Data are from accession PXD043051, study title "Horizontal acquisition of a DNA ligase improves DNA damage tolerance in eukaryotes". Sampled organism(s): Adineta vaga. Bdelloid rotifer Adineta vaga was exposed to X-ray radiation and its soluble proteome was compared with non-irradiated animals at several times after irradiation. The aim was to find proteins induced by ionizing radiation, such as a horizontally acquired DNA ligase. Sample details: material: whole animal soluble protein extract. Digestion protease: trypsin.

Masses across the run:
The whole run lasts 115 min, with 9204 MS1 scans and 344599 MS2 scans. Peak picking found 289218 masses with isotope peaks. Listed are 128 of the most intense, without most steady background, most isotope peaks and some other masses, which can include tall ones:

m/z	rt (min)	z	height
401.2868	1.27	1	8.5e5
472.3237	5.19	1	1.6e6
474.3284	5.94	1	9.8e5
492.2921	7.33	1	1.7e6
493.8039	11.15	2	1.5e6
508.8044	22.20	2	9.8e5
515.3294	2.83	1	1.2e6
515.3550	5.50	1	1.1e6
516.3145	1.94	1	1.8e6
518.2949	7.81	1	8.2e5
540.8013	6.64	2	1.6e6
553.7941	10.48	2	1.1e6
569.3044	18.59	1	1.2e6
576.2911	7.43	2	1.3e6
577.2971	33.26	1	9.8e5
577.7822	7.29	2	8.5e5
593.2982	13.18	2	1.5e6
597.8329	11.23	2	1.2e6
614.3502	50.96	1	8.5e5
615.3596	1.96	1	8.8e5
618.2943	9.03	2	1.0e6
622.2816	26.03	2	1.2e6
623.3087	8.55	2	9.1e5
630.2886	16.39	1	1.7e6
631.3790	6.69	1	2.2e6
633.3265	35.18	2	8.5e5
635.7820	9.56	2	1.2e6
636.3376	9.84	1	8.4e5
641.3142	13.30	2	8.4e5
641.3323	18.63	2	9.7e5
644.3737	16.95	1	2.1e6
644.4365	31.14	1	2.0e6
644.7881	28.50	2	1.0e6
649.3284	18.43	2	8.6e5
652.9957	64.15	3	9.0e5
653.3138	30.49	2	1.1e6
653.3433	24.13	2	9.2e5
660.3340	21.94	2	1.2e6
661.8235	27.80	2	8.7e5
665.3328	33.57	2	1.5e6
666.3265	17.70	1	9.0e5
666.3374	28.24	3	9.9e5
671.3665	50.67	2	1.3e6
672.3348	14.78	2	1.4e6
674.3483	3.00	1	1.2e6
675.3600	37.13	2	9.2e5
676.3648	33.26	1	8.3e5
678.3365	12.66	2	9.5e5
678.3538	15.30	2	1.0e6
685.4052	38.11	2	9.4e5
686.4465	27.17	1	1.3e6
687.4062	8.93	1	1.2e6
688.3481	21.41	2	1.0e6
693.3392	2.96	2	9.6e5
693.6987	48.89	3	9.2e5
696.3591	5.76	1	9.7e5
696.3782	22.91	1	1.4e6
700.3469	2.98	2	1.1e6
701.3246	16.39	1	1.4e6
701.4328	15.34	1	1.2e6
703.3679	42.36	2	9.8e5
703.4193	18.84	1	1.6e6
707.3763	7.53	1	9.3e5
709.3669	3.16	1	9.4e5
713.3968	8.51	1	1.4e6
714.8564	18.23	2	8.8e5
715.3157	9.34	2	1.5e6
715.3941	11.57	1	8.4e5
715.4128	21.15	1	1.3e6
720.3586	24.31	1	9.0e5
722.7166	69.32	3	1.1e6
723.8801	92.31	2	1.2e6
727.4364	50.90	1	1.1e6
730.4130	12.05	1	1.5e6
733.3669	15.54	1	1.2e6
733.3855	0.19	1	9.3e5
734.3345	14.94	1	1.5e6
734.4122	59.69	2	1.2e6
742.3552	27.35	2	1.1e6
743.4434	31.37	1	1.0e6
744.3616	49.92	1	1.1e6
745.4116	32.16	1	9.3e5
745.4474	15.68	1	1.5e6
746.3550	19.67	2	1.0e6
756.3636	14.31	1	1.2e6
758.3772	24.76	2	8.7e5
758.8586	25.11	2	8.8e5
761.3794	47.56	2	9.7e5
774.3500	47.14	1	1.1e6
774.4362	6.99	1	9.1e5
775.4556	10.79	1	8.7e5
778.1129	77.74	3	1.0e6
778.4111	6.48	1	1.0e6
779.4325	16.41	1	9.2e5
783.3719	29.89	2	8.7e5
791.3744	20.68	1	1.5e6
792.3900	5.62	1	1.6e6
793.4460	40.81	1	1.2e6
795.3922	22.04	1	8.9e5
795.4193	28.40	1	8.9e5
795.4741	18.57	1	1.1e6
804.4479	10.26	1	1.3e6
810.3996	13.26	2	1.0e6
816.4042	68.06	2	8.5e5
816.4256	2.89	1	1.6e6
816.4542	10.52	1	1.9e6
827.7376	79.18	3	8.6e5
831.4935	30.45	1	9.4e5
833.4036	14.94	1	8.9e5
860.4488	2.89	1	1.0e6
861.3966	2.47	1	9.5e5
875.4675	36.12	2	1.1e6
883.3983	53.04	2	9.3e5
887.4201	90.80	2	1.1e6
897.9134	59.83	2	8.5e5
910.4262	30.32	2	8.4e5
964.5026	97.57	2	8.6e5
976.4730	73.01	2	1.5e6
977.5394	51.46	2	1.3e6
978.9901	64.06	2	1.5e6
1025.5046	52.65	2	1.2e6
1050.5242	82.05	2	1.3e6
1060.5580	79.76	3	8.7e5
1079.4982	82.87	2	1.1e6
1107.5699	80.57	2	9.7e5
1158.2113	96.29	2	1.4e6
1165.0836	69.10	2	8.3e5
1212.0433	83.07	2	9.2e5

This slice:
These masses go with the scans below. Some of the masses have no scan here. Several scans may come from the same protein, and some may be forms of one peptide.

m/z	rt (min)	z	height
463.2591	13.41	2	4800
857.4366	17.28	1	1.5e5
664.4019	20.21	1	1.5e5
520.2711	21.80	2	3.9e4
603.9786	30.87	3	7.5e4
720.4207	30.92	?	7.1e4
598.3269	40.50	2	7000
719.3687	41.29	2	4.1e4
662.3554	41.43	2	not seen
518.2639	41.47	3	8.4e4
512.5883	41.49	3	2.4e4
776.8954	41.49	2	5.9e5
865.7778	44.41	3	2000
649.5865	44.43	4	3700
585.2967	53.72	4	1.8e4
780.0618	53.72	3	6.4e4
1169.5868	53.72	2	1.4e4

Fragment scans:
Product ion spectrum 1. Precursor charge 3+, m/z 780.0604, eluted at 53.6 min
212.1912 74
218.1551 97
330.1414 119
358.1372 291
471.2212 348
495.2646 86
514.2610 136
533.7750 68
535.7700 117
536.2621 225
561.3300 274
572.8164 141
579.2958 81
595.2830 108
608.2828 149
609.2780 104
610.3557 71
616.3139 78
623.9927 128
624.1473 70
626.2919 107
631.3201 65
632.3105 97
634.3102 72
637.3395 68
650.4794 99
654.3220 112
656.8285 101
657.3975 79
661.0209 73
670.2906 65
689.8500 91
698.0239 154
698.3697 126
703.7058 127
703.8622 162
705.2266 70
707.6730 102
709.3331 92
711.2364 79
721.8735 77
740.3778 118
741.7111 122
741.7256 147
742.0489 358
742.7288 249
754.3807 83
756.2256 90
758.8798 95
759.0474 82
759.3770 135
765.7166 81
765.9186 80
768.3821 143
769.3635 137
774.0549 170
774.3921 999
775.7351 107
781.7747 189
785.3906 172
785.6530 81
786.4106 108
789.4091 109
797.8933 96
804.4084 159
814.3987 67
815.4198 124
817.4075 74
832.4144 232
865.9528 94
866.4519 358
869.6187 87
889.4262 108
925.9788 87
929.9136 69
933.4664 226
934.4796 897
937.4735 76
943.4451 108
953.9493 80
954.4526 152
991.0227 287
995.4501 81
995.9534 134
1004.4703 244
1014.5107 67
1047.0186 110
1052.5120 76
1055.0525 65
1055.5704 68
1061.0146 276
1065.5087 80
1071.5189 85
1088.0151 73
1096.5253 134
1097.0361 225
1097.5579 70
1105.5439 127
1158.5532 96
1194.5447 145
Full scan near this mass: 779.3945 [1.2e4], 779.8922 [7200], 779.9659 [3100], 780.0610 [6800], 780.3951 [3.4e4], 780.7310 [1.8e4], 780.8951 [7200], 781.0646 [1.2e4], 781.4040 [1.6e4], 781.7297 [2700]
What each peak is:
a3	330.1414
b3	358.1372
b4	471.2212
y5	561.3300
y10²⁺	572.8164
b5	608.2828
y11²⁺	637.3395
b11²⁺	654.3220
y17³⁺	661.0209
y18³⁺	703.7058
b6	709.3331
y13²⁺	758.8798
b13-NH3²⁺	759.3770
precursor-H2O³⁺	774.0549
precursor-NH3³⁺	774.3921
y7-H2O	786.4106
y7	804.4084
y14²⁺	815.4198
y15²⁺	865.9528
b15²⁺	889.4262
y16-NH3²⁺	925.9788
y16²⁺	934.4796
b16²⁺	953.9493
b16²⁺ iso1	954.4526
y17²⁺	991.0227
b17-H2O²⁺	995.4501
b17-NH3²⁺	995.9534
b17²⁺	1004.4703
y9-NH3	1014.5107
b18-NH3²⁺	1052.5120
y18²⁺	1055.0525
b18²⁺	1061.0146
b9	1065.5087
b19-NH3²⁺	1088.0151
b19²⁺	1096.5253
b19²⁺ iso1	1097.0361
b10	1194.5447
Possible identities:
1. DNQIHTLQDEIARQDETIAK: 0.99
From: Myosin heavy chain (EDS130_LOCUS17796, A0A814KYG7, Adineta ricciae)

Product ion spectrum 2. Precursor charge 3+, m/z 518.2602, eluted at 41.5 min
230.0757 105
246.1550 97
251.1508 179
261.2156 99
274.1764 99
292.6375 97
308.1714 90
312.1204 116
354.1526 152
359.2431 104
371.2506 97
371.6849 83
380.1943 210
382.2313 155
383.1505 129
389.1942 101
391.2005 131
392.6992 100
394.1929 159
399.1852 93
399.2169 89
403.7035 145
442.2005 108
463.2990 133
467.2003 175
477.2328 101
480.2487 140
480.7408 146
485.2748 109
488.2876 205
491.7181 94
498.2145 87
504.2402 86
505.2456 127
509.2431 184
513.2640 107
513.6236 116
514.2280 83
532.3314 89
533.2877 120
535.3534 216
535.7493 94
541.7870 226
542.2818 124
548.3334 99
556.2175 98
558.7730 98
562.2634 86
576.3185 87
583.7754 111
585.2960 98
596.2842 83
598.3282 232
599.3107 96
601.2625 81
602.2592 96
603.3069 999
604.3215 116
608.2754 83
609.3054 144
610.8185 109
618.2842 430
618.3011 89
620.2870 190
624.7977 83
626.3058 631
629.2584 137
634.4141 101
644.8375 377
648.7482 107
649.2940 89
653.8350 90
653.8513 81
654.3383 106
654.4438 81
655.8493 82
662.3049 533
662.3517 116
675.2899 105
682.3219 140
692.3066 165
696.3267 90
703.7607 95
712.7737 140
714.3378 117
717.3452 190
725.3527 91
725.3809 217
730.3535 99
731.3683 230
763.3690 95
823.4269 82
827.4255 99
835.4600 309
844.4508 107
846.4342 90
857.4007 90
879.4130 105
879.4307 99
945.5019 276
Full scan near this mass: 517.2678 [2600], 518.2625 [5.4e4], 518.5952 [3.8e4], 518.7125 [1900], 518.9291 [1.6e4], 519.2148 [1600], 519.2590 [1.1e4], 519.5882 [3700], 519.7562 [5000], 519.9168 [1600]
Against scan 1, this peptide measures about 785.40 Da lighter. Shared peaks include that scan's b5. Shifted by that mass, divided by the ion's charge: that scan's y16²⁺ to 541.7870 (y9²⁺ here), y17²⁺ to 598.3282 (y10²⁺ here), y17³⁺ to 399.2169 (y10³⁺ here), y18²⁺ to 662.3517 (y11²⁺ here).
What each peak is:
b2	230.0757
y2	246.1550
y3	359.2431
y10³⁺	399.2169
y4	488.2876
y9²⁺	541.7870
y5-H2O	585.2960
y10²⁺	598.3282
y5	603.3069
b5	608.2754
y11-NH3²⁺	653.8350
y11-NH3²⁺ iso1	654.3383
y11²⁺	662.3517
b6-NH3	692.3066
y6-NH3	714.3378
y6	731.3683
y7-NH3	827.4255
y7	844.4508
y8	945.5019
Possible identities:
1. DNQIHTLQDEIAR: 0.99
From: Myosin heavy chain (EDS130_LOCUS17796, A0A814KYG7, Adineta ricciae)

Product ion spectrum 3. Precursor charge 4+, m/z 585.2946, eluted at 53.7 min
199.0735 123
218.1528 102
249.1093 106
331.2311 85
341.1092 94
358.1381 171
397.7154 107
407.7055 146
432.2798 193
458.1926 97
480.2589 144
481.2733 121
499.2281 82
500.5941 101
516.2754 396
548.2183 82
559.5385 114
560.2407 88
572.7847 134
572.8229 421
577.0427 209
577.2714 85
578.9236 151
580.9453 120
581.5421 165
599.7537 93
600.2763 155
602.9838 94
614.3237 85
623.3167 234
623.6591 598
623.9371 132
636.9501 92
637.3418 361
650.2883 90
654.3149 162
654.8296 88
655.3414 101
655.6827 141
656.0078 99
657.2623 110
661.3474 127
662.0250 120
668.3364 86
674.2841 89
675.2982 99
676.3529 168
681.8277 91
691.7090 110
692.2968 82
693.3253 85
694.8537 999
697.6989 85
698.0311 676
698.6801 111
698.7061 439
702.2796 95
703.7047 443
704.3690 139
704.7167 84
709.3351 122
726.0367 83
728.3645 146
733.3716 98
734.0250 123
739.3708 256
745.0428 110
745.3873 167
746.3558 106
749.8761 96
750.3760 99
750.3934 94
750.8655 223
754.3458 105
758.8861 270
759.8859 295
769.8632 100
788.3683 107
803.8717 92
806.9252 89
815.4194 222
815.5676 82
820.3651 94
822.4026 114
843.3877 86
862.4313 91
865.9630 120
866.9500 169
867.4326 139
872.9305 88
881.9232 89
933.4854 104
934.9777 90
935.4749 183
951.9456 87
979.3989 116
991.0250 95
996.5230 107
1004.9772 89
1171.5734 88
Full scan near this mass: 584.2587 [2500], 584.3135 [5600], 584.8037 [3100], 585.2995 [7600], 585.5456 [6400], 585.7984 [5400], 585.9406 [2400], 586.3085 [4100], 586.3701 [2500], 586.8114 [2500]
Same neutral mass as scan 1, in a different charge state and at about the same time. The peaks in common include scan 1's b11²⁺, y10²⁺, y11²⁺, y13²⁺, y14²⁺, y15²⁺, y17²⁺ and y18³⁺.
What each peak is:
y2	218.1528
y3	331.2311
b3-NH3	341.1092
b3	358.1381
y4	432.2798
internal QIHT	480.2589
y9²⁺	516.2754
y10²⁺	572.8229
y16³⁺	623.3167
y11²⁺	637.3418
b11²⁺	654.3149
y6	676.3529
b6-NH3	692.2968
y12²⁺	694.8537
y18³⁺	703.7047
b6	709.3351
y13-H2O²⁺	749.8761
y13-NH3²⁺	750.3760
y13²⁺	758.8861
y14-NH3²⁺	806.9252
y14²⁺	815.4194
b7	822.4026
y15²⁺	865.9630
y17²⁺	991.0250
Possible identities:
1. DNQIHTLQDEIARQDETIAK: 0.99
From: Myosin heavy chain (EDS130_LOCUS17796, A0A814KYG7, Adineta ricciae)

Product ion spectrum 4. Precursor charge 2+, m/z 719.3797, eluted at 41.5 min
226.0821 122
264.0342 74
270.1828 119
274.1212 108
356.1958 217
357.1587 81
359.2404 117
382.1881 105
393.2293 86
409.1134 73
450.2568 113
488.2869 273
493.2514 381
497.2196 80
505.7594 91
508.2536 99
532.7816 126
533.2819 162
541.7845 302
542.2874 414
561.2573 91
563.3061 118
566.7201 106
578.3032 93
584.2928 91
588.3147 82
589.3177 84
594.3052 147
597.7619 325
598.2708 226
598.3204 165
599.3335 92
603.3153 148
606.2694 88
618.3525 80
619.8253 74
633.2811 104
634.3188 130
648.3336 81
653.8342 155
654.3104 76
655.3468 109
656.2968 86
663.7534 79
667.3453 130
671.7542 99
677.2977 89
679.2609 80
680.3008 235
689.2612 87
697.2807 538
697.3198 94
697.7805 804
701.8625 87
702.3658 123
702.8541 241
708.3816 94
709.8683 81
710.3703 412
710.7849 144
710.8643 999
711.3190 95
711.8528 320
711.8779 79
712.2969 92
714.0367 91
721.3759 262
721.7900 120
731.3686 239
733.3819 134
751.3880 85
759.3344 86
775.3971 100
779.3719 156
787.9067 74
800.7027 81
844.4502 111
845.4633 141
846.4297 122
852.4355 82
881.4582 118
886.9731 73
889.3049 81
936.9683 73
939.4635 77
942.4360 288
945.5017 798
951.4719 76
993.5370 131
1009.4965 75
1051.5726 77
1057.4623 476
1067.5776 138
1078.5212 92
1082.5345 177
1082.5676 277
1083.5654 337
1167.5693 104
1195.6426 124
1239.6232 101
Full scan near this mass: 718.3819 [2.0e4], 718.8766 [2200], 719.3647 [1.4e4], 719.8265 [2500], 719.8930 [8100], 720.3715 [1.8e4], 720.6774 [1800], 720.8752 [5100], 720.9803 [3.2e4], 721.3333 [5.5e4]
Relative to scan 2, the neutral mass is about 115.01 Da lighter. Shared peaks include that scan's y3, y4, y5, y6, y7, y8, y9²⁺ and y10²⁺. Moved by the same mass: scan 2's b5 to 493.2514 (b4 here).
What each peak is:
b2-NH3	226.0821
b3	356.1958
y3	359.2404
y4	488.2869
b4	493.2514
y9-H2O²⁺	532.7816
y9-H2O²⁺ iso1	533.2819
y9²⁺	541.7845
y10-H2O²⁺	589.3177
b5	594.3052
y10²⁺	598.3204
y5	603.3153
y11-NH3²⁺	653.8342
precursor-H2O²⁺	710.3703
precursor-NH3²⁺	710.8643
y6	731.3686
y7	844.4502
y8	945.5017
y9	1082.5676
y9 iso1	1083.5654
y10	1195.6426
Possible identities:
1. NQIHTLQDEIAR: 0.99
From: Myosin heavy chain (EDS130_LOCUS17796, A0A814KYG7, Adineta ricciae)

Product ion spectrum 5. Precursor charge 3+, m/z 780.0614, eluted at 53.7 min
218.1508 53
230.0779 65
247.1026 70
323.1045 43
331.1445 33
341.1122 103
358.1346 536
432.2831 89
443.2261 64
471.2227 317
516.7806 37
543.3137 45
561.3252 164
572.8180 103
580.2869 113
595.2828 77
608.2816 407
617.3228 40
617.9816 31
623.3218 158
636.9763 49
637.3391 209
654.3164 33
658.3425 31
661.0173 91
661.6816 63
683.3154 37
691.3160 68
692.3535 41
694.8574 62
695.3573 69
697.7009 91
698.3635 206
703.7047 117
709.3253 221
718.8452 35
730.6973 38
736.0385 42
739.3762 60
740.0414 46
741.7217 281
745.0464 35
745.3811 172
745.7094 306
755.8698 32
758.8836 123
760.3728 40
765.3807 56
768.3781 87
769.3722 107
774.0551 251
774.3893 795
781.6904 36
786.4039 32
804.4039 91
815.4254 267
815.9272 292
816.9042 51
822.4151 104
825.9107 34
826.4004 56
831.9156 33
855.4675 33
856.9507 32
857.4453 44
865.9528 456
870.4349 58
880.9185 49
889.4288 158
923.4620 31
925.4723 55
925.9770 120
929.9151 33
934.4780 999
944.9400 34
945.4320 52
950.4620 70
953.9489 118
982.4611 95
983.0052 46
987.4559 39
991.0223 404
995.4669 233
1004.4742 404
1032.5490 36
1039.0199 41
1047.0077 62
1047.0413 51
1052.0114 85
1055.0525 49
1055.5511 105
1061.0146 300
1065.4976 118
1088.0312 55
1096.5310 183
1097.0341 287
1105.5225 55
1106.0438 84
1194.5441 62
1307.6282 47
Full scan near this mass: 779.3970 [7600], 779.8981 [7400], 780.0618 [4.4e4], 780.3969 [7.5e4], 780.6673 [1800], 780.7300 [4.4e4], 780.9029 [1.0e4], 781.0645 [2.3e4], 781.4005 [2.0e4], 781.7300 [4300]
The same precursor as scan 1 and at about the same time. The peaks in common include scan 1's y13²⁺, y14²⁺, y15²⁺, y16²⁺, y17²⁺, y17³⁺, y18²⁺ and y18³⁺.
What each peak is:
y2	218.1508
b2	230.0779
b3-NH3	341.1122
b3	358.1346
y4	432.2831
a4	443.2261
b4	471.2227
y5-H2O	543.3137
y5	561.3252
y10²⁺	572.8180
a5	580.2869
b5	608.2816
y11²⁺	637.3391
b11²⁺	654.3164
y6-H2O	658.3425
y17³⁺	661.0173
b6-H2O	691.3160
y12²⁺	694.8574
y12²⁺ iso1	695.3573
y18³⁺	703.7047
b6	709.3253
y19³⁺	741.7217
y13²⁺	758.8836
precursor-H2O³⁺	774.0551
precursor-NH3³⁺	774.3893
y7-H2O	786.4039
y7	804.4039
y14²⁺	815.4254
y14²⁺ iso1	815.9272
b7	822.4151
b14²⁺	831.9156
y15-H2O²⁺	856.9507
y15-NH3²⁺	857.4453
y15²⁺	865.9528
b15-NH3²⁺	880.9185
b15²⁺	889.4288
y16-H2O²⁺	925.4723
y16-NH3²⁺	925.9770
y16²⁺	934.4780
b16-H2O²⁺	944.9400
b16-NH3²⁺	945.4320
b8	950.4620
b16²⁺	953.9489
y17²⁺	991.0223
b17-H2O²⁺	995.4669
b17²⁺	1004.4742
b18-H2O²⁺	1052.0114
y18²⁺	1055.0525
y18²⁺ iso1	1055.5511
b18²⁺	1061.0146
b9	1065.4976
b19-NH3²⁺	1088.0312
b19²⁺	1096.5310
b19²⁺ iso1	1097.0341
b10	1194.5441
b11	1307.6282
Possible identities:
1. DNQIHTLQDEIARQDETIAK: 0.99
From: Myosin heavy chain (EDS130_LOCUS17796, A0A814KYG7, Adineta ricciae)

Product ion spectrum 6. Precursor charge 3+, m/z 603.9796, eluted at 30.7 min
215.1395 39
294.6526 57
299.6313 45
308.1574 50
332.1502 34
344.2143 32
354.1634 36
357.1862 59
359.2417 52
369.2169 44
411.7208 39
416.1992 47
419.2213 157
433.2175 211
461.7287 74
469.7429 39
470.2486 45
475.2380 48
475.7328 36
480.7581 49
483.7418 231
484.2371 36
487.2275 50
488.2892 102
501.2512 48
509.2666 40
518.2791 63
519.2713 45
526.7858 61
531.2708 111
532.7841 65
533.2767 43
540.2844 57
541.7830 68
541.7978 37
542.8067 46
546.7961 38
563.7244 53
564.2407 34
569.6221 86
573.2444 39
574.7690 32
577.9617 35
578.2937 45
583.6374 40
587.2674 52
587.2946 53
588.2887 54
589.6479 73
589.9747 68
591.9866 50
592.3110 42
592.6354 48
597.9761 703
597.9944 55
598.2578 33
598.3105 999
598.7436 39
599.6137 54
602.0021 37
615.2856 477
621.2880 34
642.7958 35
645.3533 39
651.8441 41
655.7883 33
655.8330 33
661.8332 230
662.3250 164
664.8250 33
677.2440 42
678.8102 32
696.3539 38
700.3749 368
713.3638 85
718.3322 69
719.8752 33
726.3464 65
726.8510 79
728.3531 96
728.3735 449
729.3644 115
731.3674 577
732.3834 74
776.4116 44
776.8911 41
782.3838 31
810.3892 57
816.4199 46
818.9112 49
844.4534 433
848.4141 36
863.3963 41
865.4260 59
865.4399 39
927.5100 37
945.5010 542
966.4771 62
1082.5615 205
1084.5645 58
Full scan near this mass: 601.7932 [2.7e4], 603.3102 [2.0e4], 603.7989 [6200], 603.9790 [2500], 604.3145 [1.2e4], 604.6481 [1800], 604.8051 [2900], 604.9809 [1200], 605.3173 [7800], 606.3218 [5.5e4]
Against scan 2, this peptide measures about 257.16 Da heavier. Shared peaks include scan 2's y3, y4, y6, y7, y8 and y9²⁺. Moved by the same mass: that scan's b2 to 487.2275 (b4 here), b5 to 865.4260 (b7 here).
What each peak is:
internal TL	215.1395
b5-NH3²⁺	299.6313
y6-H2O²⁺	357.1862
y3	359.2417
b7²⁺	433.2175
b8²⁺	483.7418
b4	487.2275
y4	488.2892
y9-H2O²⁺	532.7841
y9-NH3²⁺	533.2767
b9²⁺	540.2844
y9²⁺	541.7830
a5	587.2946
precursor-H2O³⁺	597.9761
b5-NH3	598.2578
precursor-NH3³⁺	598.3105
b5	615.2856
b11²⁺	661.8332
a6	700.3749
y6-H2O	713.3638
b12²⁺	726.3464
b12²⁺ iso1	726.8510
b6	728.3735
y6	731.3674
y13²⁺	776.8911
y7	844.4534
b7	865.4260
y8	945.5010
b8	966.4771
y9	1082.5615
Possible identities:
1. TRDNQIHTLQDEIAR: 0.99
From: Myosin heavy chain (EDS130_LOCUS17796, A0A814KYG7, Adineta ricciae)

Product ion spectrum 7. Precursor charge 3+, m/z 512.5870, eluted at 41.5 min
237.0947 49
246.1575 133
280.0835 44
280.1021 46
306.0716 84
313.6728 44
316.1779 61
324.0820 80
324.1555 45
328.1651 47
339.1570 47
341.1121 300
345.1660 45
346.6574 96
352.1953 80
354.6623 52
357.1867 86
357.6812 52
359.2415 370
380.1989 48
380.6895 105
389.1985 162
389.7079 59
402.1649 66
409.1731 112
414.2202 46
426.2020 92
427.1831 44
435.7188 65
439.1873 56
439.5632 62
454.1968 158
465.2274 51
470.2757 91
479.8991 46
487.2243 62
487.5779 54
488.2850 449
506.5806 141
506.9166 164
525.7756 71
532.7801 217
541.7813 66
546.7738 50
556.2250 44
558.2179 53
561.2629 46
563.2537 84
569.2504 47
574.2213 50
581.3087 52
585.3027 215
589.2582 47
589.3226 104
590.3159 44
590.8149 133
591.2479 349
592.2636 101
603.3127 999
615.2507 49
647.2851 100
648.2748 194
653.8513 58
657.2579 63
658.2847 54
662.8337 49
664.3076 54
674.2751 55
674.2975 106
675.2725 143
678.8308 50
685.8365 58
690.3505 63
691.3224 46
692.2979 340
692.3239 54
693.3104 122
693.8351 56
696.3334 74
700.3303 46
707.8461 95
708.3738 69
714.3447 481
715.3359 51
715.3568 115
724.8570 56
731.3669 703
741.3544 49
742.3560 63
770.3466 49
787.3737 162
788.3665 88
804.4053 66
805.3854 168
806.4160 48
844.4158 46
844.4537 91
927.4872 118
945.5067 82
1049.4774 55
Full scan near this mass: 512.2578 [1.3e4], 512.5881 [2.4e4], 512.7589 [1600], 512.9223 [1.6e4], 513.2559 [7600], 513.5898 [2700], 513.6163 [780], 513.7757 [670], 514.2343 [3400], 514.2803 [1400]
What each peak is:
y2	246.1575
b3-NH3	324.0820
b3	341.1121
b6²⁺	346.6574
y6-H2O²⁺	357.1867
y6-NH3²⁺	357.6812
y3	359.2415
y7-NH3²⁺	414.2202
a4	426.2020
b4	454.1968
y4-H2O	470.2757
y4	488.2850
precursor-H2O³⁺	506.5806
precursor-NH3³⁺	506.9166
y9-H2O²⁺	532.7801
y9²⁺	541.7813
b5-NH3	574.2213
y5-H2O	585.3027
b10²⁺	589.2582
y10-H2O²⁺	589.3226
b5	591.2479
y5	603.3127
y11²⁺	653.8513
a6	664.3076
b6-H2O	674.2975
b6-NH3	675.2725
b6	692.2979
y6-NH3	714.3447
y6	731.3669
b7-H2O	787.3737
b7-NH3	788.3665
b7	805.3854
y7	844.4537
y8-H2O	927.4872
y8	945.5067
Possible identities:
1. DNQ[Ammonia-loss]IHTLQDEIAR: 0.45
2. DN[Ammonia-loss]QIHTLQDEIAR: 0.30
From: Myosin heavy chain (EDS130_LOCUS17796, A0A814KYG7, Adineta ricciae), if the peptide is right

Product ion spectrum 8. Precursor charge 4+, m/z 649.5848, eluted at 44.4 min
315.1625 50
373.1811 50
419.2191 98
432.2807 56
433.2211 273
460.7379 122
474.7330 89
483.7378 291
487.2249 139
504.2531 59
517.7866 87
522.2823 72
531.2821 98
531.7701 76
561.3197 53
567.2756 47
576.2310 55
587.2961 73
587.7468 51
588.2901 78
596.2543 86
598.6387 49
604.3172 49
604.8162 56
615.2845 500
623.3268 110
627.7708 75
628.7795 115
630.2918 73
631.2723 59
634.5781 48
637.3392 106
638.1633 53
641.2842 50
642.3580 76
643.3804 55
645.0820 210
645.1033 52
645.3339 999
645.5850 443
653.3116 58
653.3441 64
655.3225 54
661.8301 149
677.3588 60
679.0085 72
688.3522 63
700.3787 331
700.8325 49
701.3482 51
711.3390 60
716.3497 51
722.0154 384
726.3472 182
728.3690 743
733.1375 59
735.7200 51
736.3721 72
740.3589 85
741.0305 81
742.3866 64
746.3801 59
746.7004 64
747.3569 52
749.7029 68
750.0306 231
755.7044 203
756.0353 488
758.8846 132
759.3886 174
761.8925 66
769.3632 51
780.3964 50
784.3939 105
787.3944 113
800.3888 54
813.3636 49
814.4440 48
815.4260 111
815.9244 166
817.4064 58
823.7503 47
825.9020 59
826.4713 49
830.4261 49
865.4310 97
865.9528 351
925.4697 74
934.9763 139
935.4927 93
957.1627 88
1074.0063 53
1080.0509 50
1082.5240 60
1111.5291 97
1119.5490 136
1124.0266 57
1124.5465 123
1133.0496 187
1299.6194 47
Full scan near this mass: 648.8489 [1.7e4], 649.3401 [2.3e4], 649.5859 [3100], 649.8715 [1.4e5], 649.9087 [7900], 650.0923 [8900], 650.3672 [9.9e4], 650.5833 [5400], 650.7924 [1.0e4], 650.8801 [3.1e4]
Against scan 5, this peptide measures about 257.15 Da heavier. Recurring here: scan 5's y4, y5, y11²⁺, y13²⁺, y14²⁺ and y15²⁺. Shifted by that mass, divided by the ion's charge: scan 5's b2 to 487.2249 (b4 here), b3 to 615.2845 (b5 here), b4 to 728.3690 (b6 here), b5 to 865.4310 (b7 here), b16²⁺ to 1082.5240 (b18²⁺ here).
What each peak is:
b3	373.1811
y4	432.2807
b7²⁺	433.2211
b8-H2O²⁺	474.7330
b8²⁺	483.7378
b4	487.2249
b9-H2O²⁺	531.2821
b9-NH3²⁺	531.7701
y5	561.3197
b10²⁺	604.3172
b10²⁺ iso1	604.8162
b5	615.2845
y16³⁺	623.3268
y11²⁺	637.3392
precursor-H2O⁴⁺	645.0820
precursor-NH3⁴⁺	645.3339
precursor-NH3⁴⁺ iso1	645.5850
b11-NH3²⁺	653.3116
b11²⁺	661.8301
b17³⁺	679.0085
a6	700.3787
b6-NH3	711.3390
b18³⁺	722.0154
b12²⁺	726.3472
b6	728.3690
b19³⁺	755.7044
b19³⁺ iso1	756.0353
y13²⁺	758.8846
y13²⁺ iso1	759.3886
y7-NH3	787.3944
y14²⁺	815.4260
y14²⁺ iso1	815.9244
b7	865.4310
y15²⁺	865.9528
y16-H2O²⁺	925.4697
b18-NH3²⁺	1074.0063
b18²⁺	1082.5240
b19-H2O²⁺	1124.0266
b19-NH3²⁺	1124.5465
b19²⁺	1133.0496
Possible identities:
1. TRDNQIHTLQDEIARQDETIAK: 0.99
From: Myosin heavy chain (EDS130_LOCUS17796, A0A814KYG7, Adineta ricciae)

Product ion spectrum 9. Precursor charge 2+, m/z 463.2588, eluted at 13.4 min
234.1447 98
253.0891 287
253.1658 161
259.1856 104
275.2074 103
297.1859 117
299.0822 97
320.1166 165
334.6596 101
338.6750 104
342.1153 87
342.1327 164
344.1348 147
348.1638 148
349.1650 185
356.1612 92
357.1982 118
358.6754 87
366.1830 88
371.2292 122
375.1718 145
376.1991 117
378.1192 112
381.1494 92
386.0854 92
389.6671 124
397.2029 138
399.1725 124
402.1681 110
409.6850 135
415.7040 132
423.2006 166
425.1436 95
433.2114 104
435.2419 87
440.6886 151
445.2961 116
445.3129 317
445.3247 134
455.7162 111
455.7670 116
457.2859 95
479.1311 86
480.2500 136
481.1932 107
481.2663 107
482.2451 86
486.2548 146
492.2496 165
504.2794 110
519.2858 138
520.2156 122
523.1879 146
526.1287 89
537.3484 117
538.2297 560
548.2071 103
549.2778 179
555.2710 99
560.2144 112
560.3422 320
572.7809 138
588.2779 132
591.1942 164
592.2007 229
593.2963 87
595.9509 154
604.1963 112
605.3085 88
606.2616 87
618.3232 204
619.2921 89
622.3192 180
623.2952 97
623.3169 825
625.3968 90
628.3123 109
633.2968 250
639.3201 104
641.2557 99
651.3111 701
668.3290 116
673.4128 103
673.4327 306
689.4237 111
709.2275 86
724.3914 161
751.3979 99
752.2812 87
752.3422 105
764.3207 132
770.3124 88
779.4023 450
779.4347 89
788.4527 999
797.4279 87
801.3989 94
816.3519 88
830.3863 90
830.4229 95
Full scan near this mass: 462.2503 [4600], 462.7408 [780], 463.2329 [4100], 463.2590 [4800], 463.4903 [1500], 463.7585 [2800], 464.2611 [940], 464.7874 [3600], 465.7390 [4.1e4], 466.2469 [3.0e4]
What each peak is:
b2	253.0891
y2	275.2074
b3-H2O	348.1638
b3	366.1830
y4	445.3129
b5-H2O	520.2156
b5	538.2297
y5	560.3422
a6	623.3169
b6-H2O	633.2968
b6	651.3111
y6	673.4327
b7	779.4023
y7	788.4527
Possible identities:
1. HDIDGLKK: 0.99
From: Myosin heavy chain (EDS130_LOCUS17796, A0A814KYG7, Adineta ricciae)

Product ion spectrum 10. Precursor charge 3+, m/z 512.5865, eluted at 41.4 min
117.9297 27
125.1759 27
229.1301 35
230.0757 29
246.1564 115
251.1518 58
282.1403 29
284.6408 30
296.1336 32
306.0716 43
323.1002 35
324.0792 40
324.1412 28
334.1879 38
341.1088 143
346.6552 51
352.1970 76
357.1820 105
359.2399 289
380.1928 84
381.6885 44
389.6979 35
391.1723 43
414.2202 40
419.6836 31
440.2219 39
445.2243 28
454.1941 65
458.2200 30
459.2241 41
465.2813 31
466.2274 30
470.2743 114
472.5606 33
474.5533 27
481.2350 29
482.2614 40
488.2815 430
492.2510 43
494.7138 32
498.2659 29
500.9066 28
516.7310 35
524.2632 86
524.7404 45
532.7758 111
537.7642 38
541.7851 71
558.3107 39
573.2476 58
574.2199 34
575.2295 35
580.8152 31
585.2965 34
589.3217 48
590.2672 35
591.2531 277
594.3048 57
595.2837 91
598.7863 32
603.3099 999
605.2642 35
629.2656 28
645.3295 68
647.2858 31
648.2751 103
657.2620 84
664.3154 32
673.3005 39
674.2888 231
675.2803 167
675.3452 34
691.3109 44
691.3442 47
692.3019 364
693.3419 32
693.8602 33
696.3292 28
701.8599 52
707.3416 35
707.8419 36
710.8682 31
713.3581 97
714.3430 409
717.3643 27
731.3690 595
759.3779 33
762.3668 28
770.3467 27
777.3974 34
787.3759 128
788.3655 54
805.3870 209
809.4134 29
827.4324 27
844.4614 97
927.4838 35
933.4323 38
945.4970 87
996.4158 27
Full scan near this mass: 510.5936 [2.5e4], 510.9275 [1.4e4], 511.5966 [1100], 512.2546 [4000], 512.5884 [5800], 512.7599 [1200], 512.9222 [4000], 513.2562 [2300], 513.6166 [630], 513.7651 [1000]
Against scan 2, this peptide measures about 17.02 Da lighter. Shared peaks include that scan's y2, y3, y4, y5, y6, y7, y8 and y9²⁺. Shifted by that mass: that scan's b5 to 591.2531.
What each peak is:
y2-NH3	229.1301
b2	230.0757
y2	246.1564
internal IH	251.1518
b5²⁺	296.1336
b3-H2O	323.1002
b3-NH3	324.0792
internal IHT-H2O	334.1879
b3	341.1088
b6²⁺	346.6552
internal IHT	352.1970
y6-H2O²⁺	357.1820
y3	359.2399
y7-NH3²⁺	414.2202
b4	454.1941
b8-H2O²⁺	458.2200
internal IHTL	465.2813
y4-H2O	470.2743
y4	488.2815
b9²⁺	524.7404
y9-H2O²⁺	532.7758
y9²⁺	541.7851
b5-H2O	573.2476
b5-NH3	574.2199
y5-H2O	585.2965
y10-H2O²⁺	589.3217
b5	591.2531
y5	603.3099
y11-NH3²⁺	645.3295
b6-H2O	674.2888
b6-NH3	675.2803
b6	692.3019
y12-H2O²⁺	701.8599
y12²⁺	710.8682
y6-H2O	713.3581
y6-NH3	714.3430
y6	731.3690
b7-H2O	787.3759
b7-NH3	788.3655
b7	805.3870
y7-NH3	827.4324
y7	844.4614
y8-H2O	927.4838
b8	933.4323
y8	945.4970
Possible identities:
1. DNQ[Ammonia-loss]IHTLQDEIAR: 0.65
2. DN[Ammonia-loss]QIHTLQDEIAR: 0.10
From: Myosin heavy chain (EDS130_LOCUS17796, A0A814KYG7, Adineta ricciae), if the peptide is right

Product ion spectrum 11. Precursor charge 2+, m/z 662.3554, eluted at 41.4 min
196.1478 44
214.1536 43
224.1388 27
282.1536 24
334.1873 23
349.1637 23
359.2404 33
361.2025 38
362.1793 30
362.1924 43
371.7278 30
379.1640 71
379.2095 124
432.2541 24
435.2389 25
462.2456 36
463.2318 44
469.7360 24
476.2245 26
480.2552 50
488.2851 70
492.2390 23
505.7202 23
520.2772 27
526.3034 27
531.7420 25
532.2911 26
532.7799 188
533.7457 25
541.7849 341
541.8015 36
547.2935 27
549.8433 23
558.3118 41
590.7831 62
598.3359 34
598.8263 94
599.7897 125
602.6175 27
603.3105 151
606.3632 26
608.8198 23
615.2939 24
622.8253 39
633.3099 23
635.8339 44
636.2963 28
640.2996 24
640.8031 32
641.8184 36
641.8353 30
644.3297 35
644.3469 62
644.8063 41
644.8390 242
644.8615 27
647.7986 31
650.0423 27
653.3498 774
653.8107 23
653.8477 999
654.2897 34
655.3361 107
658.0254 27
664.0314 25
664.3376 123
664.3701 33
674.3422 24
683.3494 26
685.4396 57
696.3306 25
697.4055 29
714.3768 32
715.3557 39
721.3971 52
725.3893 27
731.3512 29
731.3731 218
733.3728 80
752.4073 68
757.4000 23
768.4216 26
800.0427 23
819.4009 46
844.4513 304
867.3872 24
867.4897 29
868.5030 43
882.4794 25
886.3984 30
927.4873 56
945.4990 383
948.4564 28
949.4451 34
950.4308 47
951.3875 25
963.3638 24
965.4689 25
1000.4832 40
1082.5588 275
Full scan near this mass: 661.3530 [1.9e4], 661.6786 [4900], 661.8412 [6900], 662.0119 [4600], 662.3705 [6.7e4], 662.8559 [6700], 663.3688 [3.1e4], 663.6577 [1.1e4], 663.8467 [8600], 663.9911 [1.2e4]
Compared with scan 4, this peptide measures about 114.05 Da lighter. Recurring here: scan 4's y3, y4, y5, y6, y7, y8, y9 and y9²⁺. Shifted by that mass: that scan's b4 to 379.2095 (b3 here), b5 to 480.2552 (b4 here).
What each peak is:
a2	214.1536
b2-H2O	224.1388
y3	359.2404
b6²⁺	361.2025
b3-NH3	362.1793
b3	379.2095
b4-H2O	462.2456
b4-NH3	463.2318
b4	480.2552
y4	488.2851
y9-H2O²⁺	532.7799
y9²⁺	541.7849
y5	603.3105
precursor-H2O²⁺	653.3498
precursor-NH3²⁺	653.8477
b6	721.3971
y6	731.3731
b7-NH3	819.4009
y7	844.4513
y8-H2O	927.4873
y8	945.4990
b8	965.4689
y9	1082.5588
Possible identities:
1. QIHTLQDEIAR: 0.99
From: Myosin heavy chain (EDS130_LOCUS17796, A0A814KYG7, Adineta ricciae)

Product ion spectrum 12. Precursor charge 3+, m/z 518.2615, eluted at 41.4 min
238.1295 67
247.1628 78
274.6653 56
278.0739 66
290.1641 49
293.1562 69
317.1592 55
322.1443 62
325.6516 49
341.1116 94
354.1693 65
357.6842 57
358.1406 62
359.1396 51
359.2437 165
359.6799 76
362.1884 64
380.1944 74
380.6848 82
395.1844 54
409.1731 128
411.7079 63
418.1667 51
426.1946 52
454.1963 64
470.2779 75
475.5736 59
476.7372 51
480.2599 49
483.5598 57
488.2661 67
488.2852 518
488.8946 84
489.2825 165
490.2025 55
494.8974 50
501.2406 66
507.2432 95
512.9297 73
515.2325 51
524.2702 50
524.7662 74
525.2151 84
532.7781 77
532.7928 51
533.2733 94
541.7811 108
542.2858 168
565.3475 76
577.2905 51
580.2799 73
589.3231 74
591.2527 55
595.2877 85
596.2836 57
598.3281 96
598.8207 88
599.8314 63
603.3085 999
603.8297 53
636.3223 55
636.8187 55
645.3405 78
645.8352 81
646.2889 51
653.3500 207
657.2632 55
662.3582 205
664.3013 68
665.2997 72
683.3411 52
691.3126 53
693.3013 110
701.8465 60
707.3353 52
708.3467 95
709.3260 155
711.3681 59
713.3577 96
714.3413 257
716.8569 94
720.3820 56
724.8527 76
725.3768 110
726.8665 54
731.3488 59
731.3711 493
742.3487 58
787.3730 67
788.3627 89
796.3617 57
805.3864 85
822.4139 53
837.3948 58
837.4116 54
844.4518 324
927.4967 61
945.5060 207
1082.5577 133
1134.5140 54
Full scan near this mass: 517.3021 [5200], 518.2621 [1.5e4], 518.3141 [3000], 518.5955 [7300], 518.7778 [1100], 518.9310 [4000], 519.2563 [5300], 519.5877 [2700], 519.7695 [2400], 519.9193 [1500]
The same precursor as scan 2 and at about the same time. The peaks in common include that scan's y4, y5, y6, y7, y8, y9²⁺, y10²⁺ and y11²⁺.
What each peak is:
y5-H2O²⁺	293.1562
b3-NH3	341.1116
b3	358.1406
y3	359.2437
b7²⁺	411.7079
b4-NH3	454.1963
y4-H2O	470.2779
internal QIHT	480.2599
y4	488.2852
y9-H2O²⁺	532.7781
y9-NH3²⁺	533.2733
y9²⁺	541.7811
y10-H2O²⁺	589.3231
b5-NH3	591.2527
y10²⁺	598.3281
y5	603.3085
y11-H2O²⁺	653.3500
y11²⁺	662.3582
b6-H2O	691.3126
b6	709.3260
y6-H2O	713.3577
y6-NH3	714.3413
y6	731.3711
b7-NH3	805.3864
b7	822.4139
y7	844.4518
y8-H2O	927.4967
y8	945.5060
y9	1082.5577
Possible identities:
1. DNQIHTLQDEIAR: 0.99
From: Myosin heavy chain (EDS130_LOCUS17796, A0A814KYG7, Adineta ricciae)

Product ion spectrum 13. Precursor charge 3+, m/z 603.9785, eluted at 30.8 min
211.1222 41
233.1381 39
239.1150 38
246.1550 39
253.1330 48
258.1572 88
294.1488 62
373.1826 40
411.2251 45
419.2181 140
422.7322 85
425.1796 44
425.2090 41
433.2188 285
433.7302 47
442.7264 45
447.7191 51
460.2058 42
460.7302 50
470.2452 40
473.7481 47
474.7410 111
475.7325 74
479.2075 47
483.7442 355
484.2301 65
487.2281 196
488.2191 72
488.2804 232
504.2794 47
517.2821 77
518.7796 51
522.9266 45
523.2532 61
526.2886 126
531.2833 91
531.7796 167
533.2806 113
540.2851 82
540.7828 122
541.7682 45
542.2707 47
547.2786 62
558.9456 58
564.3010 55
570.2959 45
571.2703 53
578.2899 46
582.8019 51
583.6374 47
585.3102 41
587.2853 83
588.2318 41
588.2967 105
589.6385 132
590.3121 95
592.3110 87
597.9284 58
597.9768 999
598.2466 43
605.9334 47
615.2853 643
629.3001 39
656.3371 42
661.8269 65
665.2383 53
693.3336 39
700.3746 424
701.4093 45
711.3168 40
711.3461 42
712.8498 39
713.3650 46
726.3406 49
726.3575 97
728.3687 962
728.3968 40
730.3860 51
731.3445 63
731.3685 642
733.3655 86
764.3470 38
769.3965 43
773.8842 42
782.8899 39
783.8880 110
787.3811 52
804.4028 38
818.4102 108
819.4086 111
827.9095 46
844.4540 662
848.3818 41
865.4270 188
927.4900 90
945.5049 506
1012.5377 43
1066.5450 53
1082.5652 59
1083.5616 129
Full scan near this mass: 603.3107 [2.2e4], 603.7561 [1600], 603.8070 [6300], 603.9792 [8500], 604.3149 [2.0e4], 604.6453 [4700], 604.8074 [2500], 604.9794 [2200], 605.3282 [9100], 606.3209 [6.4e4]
The same precursor as scan 6 and at about the same time. The peaks in common include that scan's b9²⁺, b11²⁺, b12²⁺, y4, y6, y7, y8 and y9.
What each peak is:
internal HT	239.1150
y2	246.1550
b2	258.1572
b3	373.1826
y7²⁺	422.7322
b7²⁺	433.2188
b8-H2O²⁺	474.7410
b8²⁺	483.7442
b4	487.2281
y4	488.2804
b9-H2O²⁺	531.2833
b9-NH3²⁺	531.7796
b9²⁺	540.2851
y14³⁺	570.2959
y5-H2O	585.3102
precursor-H2O³⁺	597.9768
b5	615.2853
b11²⁺	661.8269
a6	700.3746
b6-NH3	711.3461
y6-H2O	713.3650
b12²⁺	726.3406
b6	728.3687
y6	731.3685
b13-H2O²⁺	773.8842
b13²⁺	782.8899
b14²⁺	818.4102
y7	844.4540
b7	865.4270
y8-H2O	927.4900
y8	945.5049
y9	1082.5652
Possible identities:
1. TRDNQIHTLQDEIAR: 0.99
From: Myosin heavy chain (EDS130_LOCUS17796, A0A814KYG7, Adineta ricciae)

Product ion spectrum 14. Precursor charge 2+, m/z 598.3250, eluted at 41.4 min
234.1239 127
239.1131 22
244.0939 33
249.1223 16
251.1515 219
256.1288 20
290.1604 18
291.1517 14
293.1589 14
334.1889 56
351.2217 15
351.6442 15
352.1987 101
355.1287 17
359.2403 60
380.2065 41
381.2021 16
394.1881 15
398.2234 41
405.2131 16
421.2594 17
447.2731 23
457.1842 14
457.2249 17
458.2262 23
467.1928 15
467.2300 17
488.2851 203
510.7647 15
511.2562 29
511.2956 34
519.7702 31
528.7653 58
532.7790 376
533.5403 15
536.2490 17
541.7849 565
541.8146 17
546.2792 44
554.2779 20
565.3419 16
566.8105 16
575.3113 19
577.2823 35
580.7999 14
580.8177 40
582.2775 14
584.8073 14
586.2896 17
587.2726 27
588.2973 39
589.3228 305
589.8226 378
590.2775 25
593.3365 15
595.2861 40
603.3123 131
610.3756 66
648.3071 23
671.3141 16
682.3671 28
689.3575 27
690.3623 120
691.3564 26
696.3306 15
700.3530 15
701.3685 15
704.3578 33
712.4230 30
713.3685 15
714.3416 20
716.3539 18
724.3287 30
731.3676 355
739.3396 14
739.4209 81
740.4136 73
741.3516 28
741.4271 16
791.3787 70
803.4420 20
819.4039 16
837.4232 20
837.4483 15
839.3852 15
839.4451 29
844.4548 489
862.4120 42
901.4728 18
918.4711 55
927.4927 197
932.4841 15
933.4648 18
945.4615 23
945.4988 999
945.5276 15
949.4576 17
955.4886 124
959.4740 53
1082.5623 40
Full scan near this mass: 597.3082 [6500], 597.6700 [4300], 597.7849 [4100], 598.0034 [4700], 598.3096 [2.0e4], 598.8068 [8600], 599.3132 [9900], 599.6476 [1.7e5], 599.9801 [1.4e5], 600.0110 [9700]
Compared with scan 11, this peptide measures about 128.06 Da lighter. The peaks in common include that scan's y3, y4, y5, y6, y7, y8, y9 and y9²⁺. Shifted by that mass: scan 11's b3 to 251.1515 (b2 here), b4 to 352.1987 (b3 here), b6 to 593.3365 (b5 here).
What each peak is:
internal HT	239.1131
internal QD	244.0939
b2	251.1515
b3-H2O	334.1889
b3	352.1987
y3	359.2403
b4-H2O	447.2731
internal TLQD	458.2262
y4	488.2851
y9-H2O²⁺	532.7790
y9²⁺	541.7849
y5-NH3	586.2896
precursor-H2O²⁺	589.3228
precursor-H2O²⁺ iso1	589.8226
b5	593.3365
y5	603.3123
b6-H2O	690.3623
y6-H2O	713.3685
y6-NH3	714.3416
y6	731.3676
b7-H2O	819.4039
y7	844.4548
y8-H2O	927.4927
b8-H2O	932.4841
b8-NH3	933.4648
y8	945.4988
y9	1082.5623
Possible identities:
1. IHTLQDEIAR: 0.99
From: Myosin heavy chain (EDS130_LOCUS17796, A0A814KYG7, Adineta ricciae)

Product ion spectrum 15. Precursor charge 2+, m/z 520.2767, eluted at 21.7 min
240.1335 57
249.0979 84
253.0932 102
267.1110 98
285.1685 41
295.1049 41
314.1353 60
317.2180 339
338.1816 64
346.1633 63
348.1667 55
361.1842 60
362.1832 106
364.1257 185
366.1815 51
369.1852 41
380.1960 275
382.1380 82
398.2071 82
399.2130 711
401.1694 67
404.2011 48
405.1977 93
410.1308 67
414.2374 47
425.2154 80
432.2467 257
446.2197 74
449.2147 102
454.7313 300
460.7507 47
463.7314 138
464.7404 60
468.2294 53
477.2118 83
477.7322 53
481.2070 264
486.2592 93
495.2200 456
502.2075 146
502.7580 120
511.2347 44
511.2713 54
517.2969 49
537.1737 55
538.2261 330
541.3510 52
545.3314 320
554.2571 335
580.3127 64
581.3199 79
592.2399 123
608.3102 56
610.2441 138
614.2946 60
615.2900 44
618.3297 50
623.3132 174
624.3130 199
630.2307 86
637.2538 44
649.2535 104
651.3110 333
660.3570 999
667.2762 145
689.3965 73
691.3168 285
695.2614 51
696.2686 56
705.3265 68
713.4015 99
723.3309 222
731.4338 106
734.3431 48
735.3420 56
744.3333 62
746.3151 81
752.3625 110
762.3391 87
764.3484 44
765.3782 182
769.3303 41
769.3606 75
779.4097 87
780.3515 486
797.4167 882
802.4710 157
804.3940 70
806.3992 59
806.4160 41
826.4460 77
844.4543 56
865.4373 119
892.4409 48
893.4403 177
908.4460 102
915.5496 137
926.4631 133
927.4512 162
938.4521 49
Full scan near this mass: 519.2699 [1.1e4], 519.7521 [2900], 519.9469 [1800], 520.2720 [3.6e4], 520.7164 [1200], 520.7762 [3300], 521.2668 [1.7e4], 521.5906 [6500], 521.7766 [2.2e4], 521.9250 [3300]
What each peak is:
internal EH-H2O	249.0979
internal HD	253.0932
internal EH	267.1110
y3	317.2180
b3-H2O	362.1832
internal EHD-H2O	364.1257
b3	380.1960
internal EHD	382.1380
y7²⁺	399.2130
internal DIDG	401.1694
y4-H2O	414.2374
y4	432.2467
y8-H2O²⁺	454.7313
y8²⁺	463.7314
b4-H2O	477.2118
internal HDID	481.2070
b4	495.2200
precursor-H2O²⁺	511.2713
y5	545.3314
a5	580.3127
b5	608.3102
y6	660.3570
b6-H2O	705.3265
b6	723.3309
a7	752.3625
b7-H2O	762.3391
y7-H2O	779.4097
b7	780.3515
y7	797.4167
b8	893.4403
y8-H2O	908.4460
y8	926.4631
Possible identities:
1. LEHDIDGLK: 0.99
From: Myosin heavy chain (EDS130_LOCUS17796, A0A814KYG7, Adineta ricciae)

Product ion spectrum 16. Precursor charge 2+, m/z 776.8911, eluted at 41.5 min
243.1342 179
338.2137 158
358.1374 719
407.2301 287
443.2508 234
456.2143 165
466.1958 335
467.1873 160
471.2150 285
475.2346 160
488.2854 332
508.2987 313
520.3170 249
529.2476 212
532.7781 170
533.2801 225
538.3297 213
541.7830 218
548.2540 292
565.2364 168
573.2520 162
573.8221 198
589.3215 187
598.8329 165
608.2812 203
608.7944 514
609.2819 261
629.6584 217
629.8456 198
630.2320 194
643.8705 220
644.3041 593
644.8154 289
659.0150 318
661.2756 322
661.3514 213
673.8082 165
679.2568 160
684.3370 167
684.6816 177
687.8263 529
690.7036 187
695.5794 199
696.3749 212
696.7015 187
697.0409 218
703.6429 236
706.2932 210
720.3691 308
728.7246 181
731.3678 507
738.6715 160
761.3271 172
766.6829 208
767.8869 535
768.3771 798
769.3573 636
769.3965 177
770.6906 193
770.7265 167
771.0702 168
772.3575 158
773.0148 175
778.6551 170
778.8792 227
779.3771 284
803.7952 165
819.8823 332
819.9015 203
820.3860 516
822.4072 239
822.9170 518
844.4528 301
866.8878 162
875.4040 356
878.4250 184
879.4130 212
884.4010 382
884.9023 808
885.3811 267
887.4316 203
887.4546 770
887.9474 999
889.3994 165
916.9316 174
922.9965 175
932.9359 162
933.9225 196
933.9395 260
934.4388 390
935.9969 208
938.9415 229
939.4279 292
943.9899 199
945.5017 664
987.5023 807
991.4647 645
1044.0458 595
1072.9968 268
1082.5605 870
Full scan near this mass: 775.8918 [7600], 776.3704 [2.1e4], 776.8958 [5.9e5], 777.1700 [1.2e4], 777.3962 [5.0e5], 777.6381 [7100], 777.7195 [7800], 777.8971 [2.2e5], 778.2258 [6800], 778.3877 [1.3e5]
The same neutral mass as scan 12, in a different charge state and at about the same time. Recurring here: that scan's b3, b7, y4, y6, y7, y8, y9 and y9²⁺.
What each peak is:
b3	358.1374
b4	471.2150
y4	488.2854
y9-H2O²⁺	532.7781
y9-H2O²⁺ iso1	533.2801
y9²⁺	541.7830
y10-H2O²⁺	589.3215
b5	608.2812
y6	731.3678
precursor-H2O²⁺	767.8869
precursor-NH3²⁺	768.3771
b7	822.4072
y7	844.4528
y8	945.5017
y9	1082.5605
Possible identities:
1. DNQIHTLQDEIAR: 0.99
From: Myosin heavy chain (EDS130_LOCUS17796, A0A814KYG7, Adineta ricciae)

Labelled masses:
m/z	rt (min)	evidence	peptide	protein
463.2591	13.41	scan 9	HDIDGLKK	Myosin heavy chain (A0A814KYG7)
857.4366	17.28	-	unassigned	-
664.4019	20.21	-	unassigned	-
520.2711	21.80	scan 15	LEHDIDGLK	Myosin heavy chain (A0A814KYG7)
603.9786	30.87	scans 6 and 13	TRDNQIHTLQDEIAR	Myosin heavy chain (A0A814KYG7)
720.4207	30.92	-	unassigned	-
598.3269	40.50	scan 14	IHTLQDEIAR	Myosin heavy chain (A0A814KYG7)
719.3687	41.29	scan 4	NQIHTLQDEIAR	Myosin heavy chain (A0A814KYG7)
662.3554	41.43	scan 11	QIHTLQDEIAR	Myosin heavy chain (A0A814KYG7)
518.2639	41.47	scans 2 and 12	DNQIHTLQDEIAR	Myosin heavy chain (A0A814KYG7)
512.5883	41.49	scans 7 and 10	DNQ[Ammonia-loss]IHTLQDEIAR (uncertain)	Myosin heavy chain (A0A814KYG7), if the peptide is right
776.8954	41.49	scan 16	DNQIHTLQDEIAR	Myosin heavy chain (A0A814KYG7)
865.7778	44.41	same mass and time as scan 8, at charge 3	TRDNQIHTLQDEIARQDETIAK	Myosin heavy chain (A0A814KYG7)
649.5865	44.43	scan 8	TRDNQIHTLQDEIARQDETIAK	Myosin heavy chain (A0A814KYG7)
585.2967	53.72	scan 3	DNQIHTLQDEIARQDETIAK	Myosin heavy chain (A0A814KYG7)
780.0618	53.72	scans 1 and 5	DNQIHTLQDEIARQDETIAK	Myosin heavy chain (A0A814KYG7)
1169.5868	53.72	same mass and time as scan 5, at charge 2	DNQIHTLQDEIARQDETIAK	Myosin heavy chain (A0A814KYG7)

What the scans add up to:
- Scans 1, 2, 3, 4, 5, 6, 8, 9, 11, 12, 13, 14, 15 and 16: 9 peptides of Myosin heavy chain (EDS130_LOCUS17796, A0A814KYG7, Adineta ricciae). These scans cover residues 949-958 and 976-997 of its 2309 residues. Scans 7 and 10 may belong here too.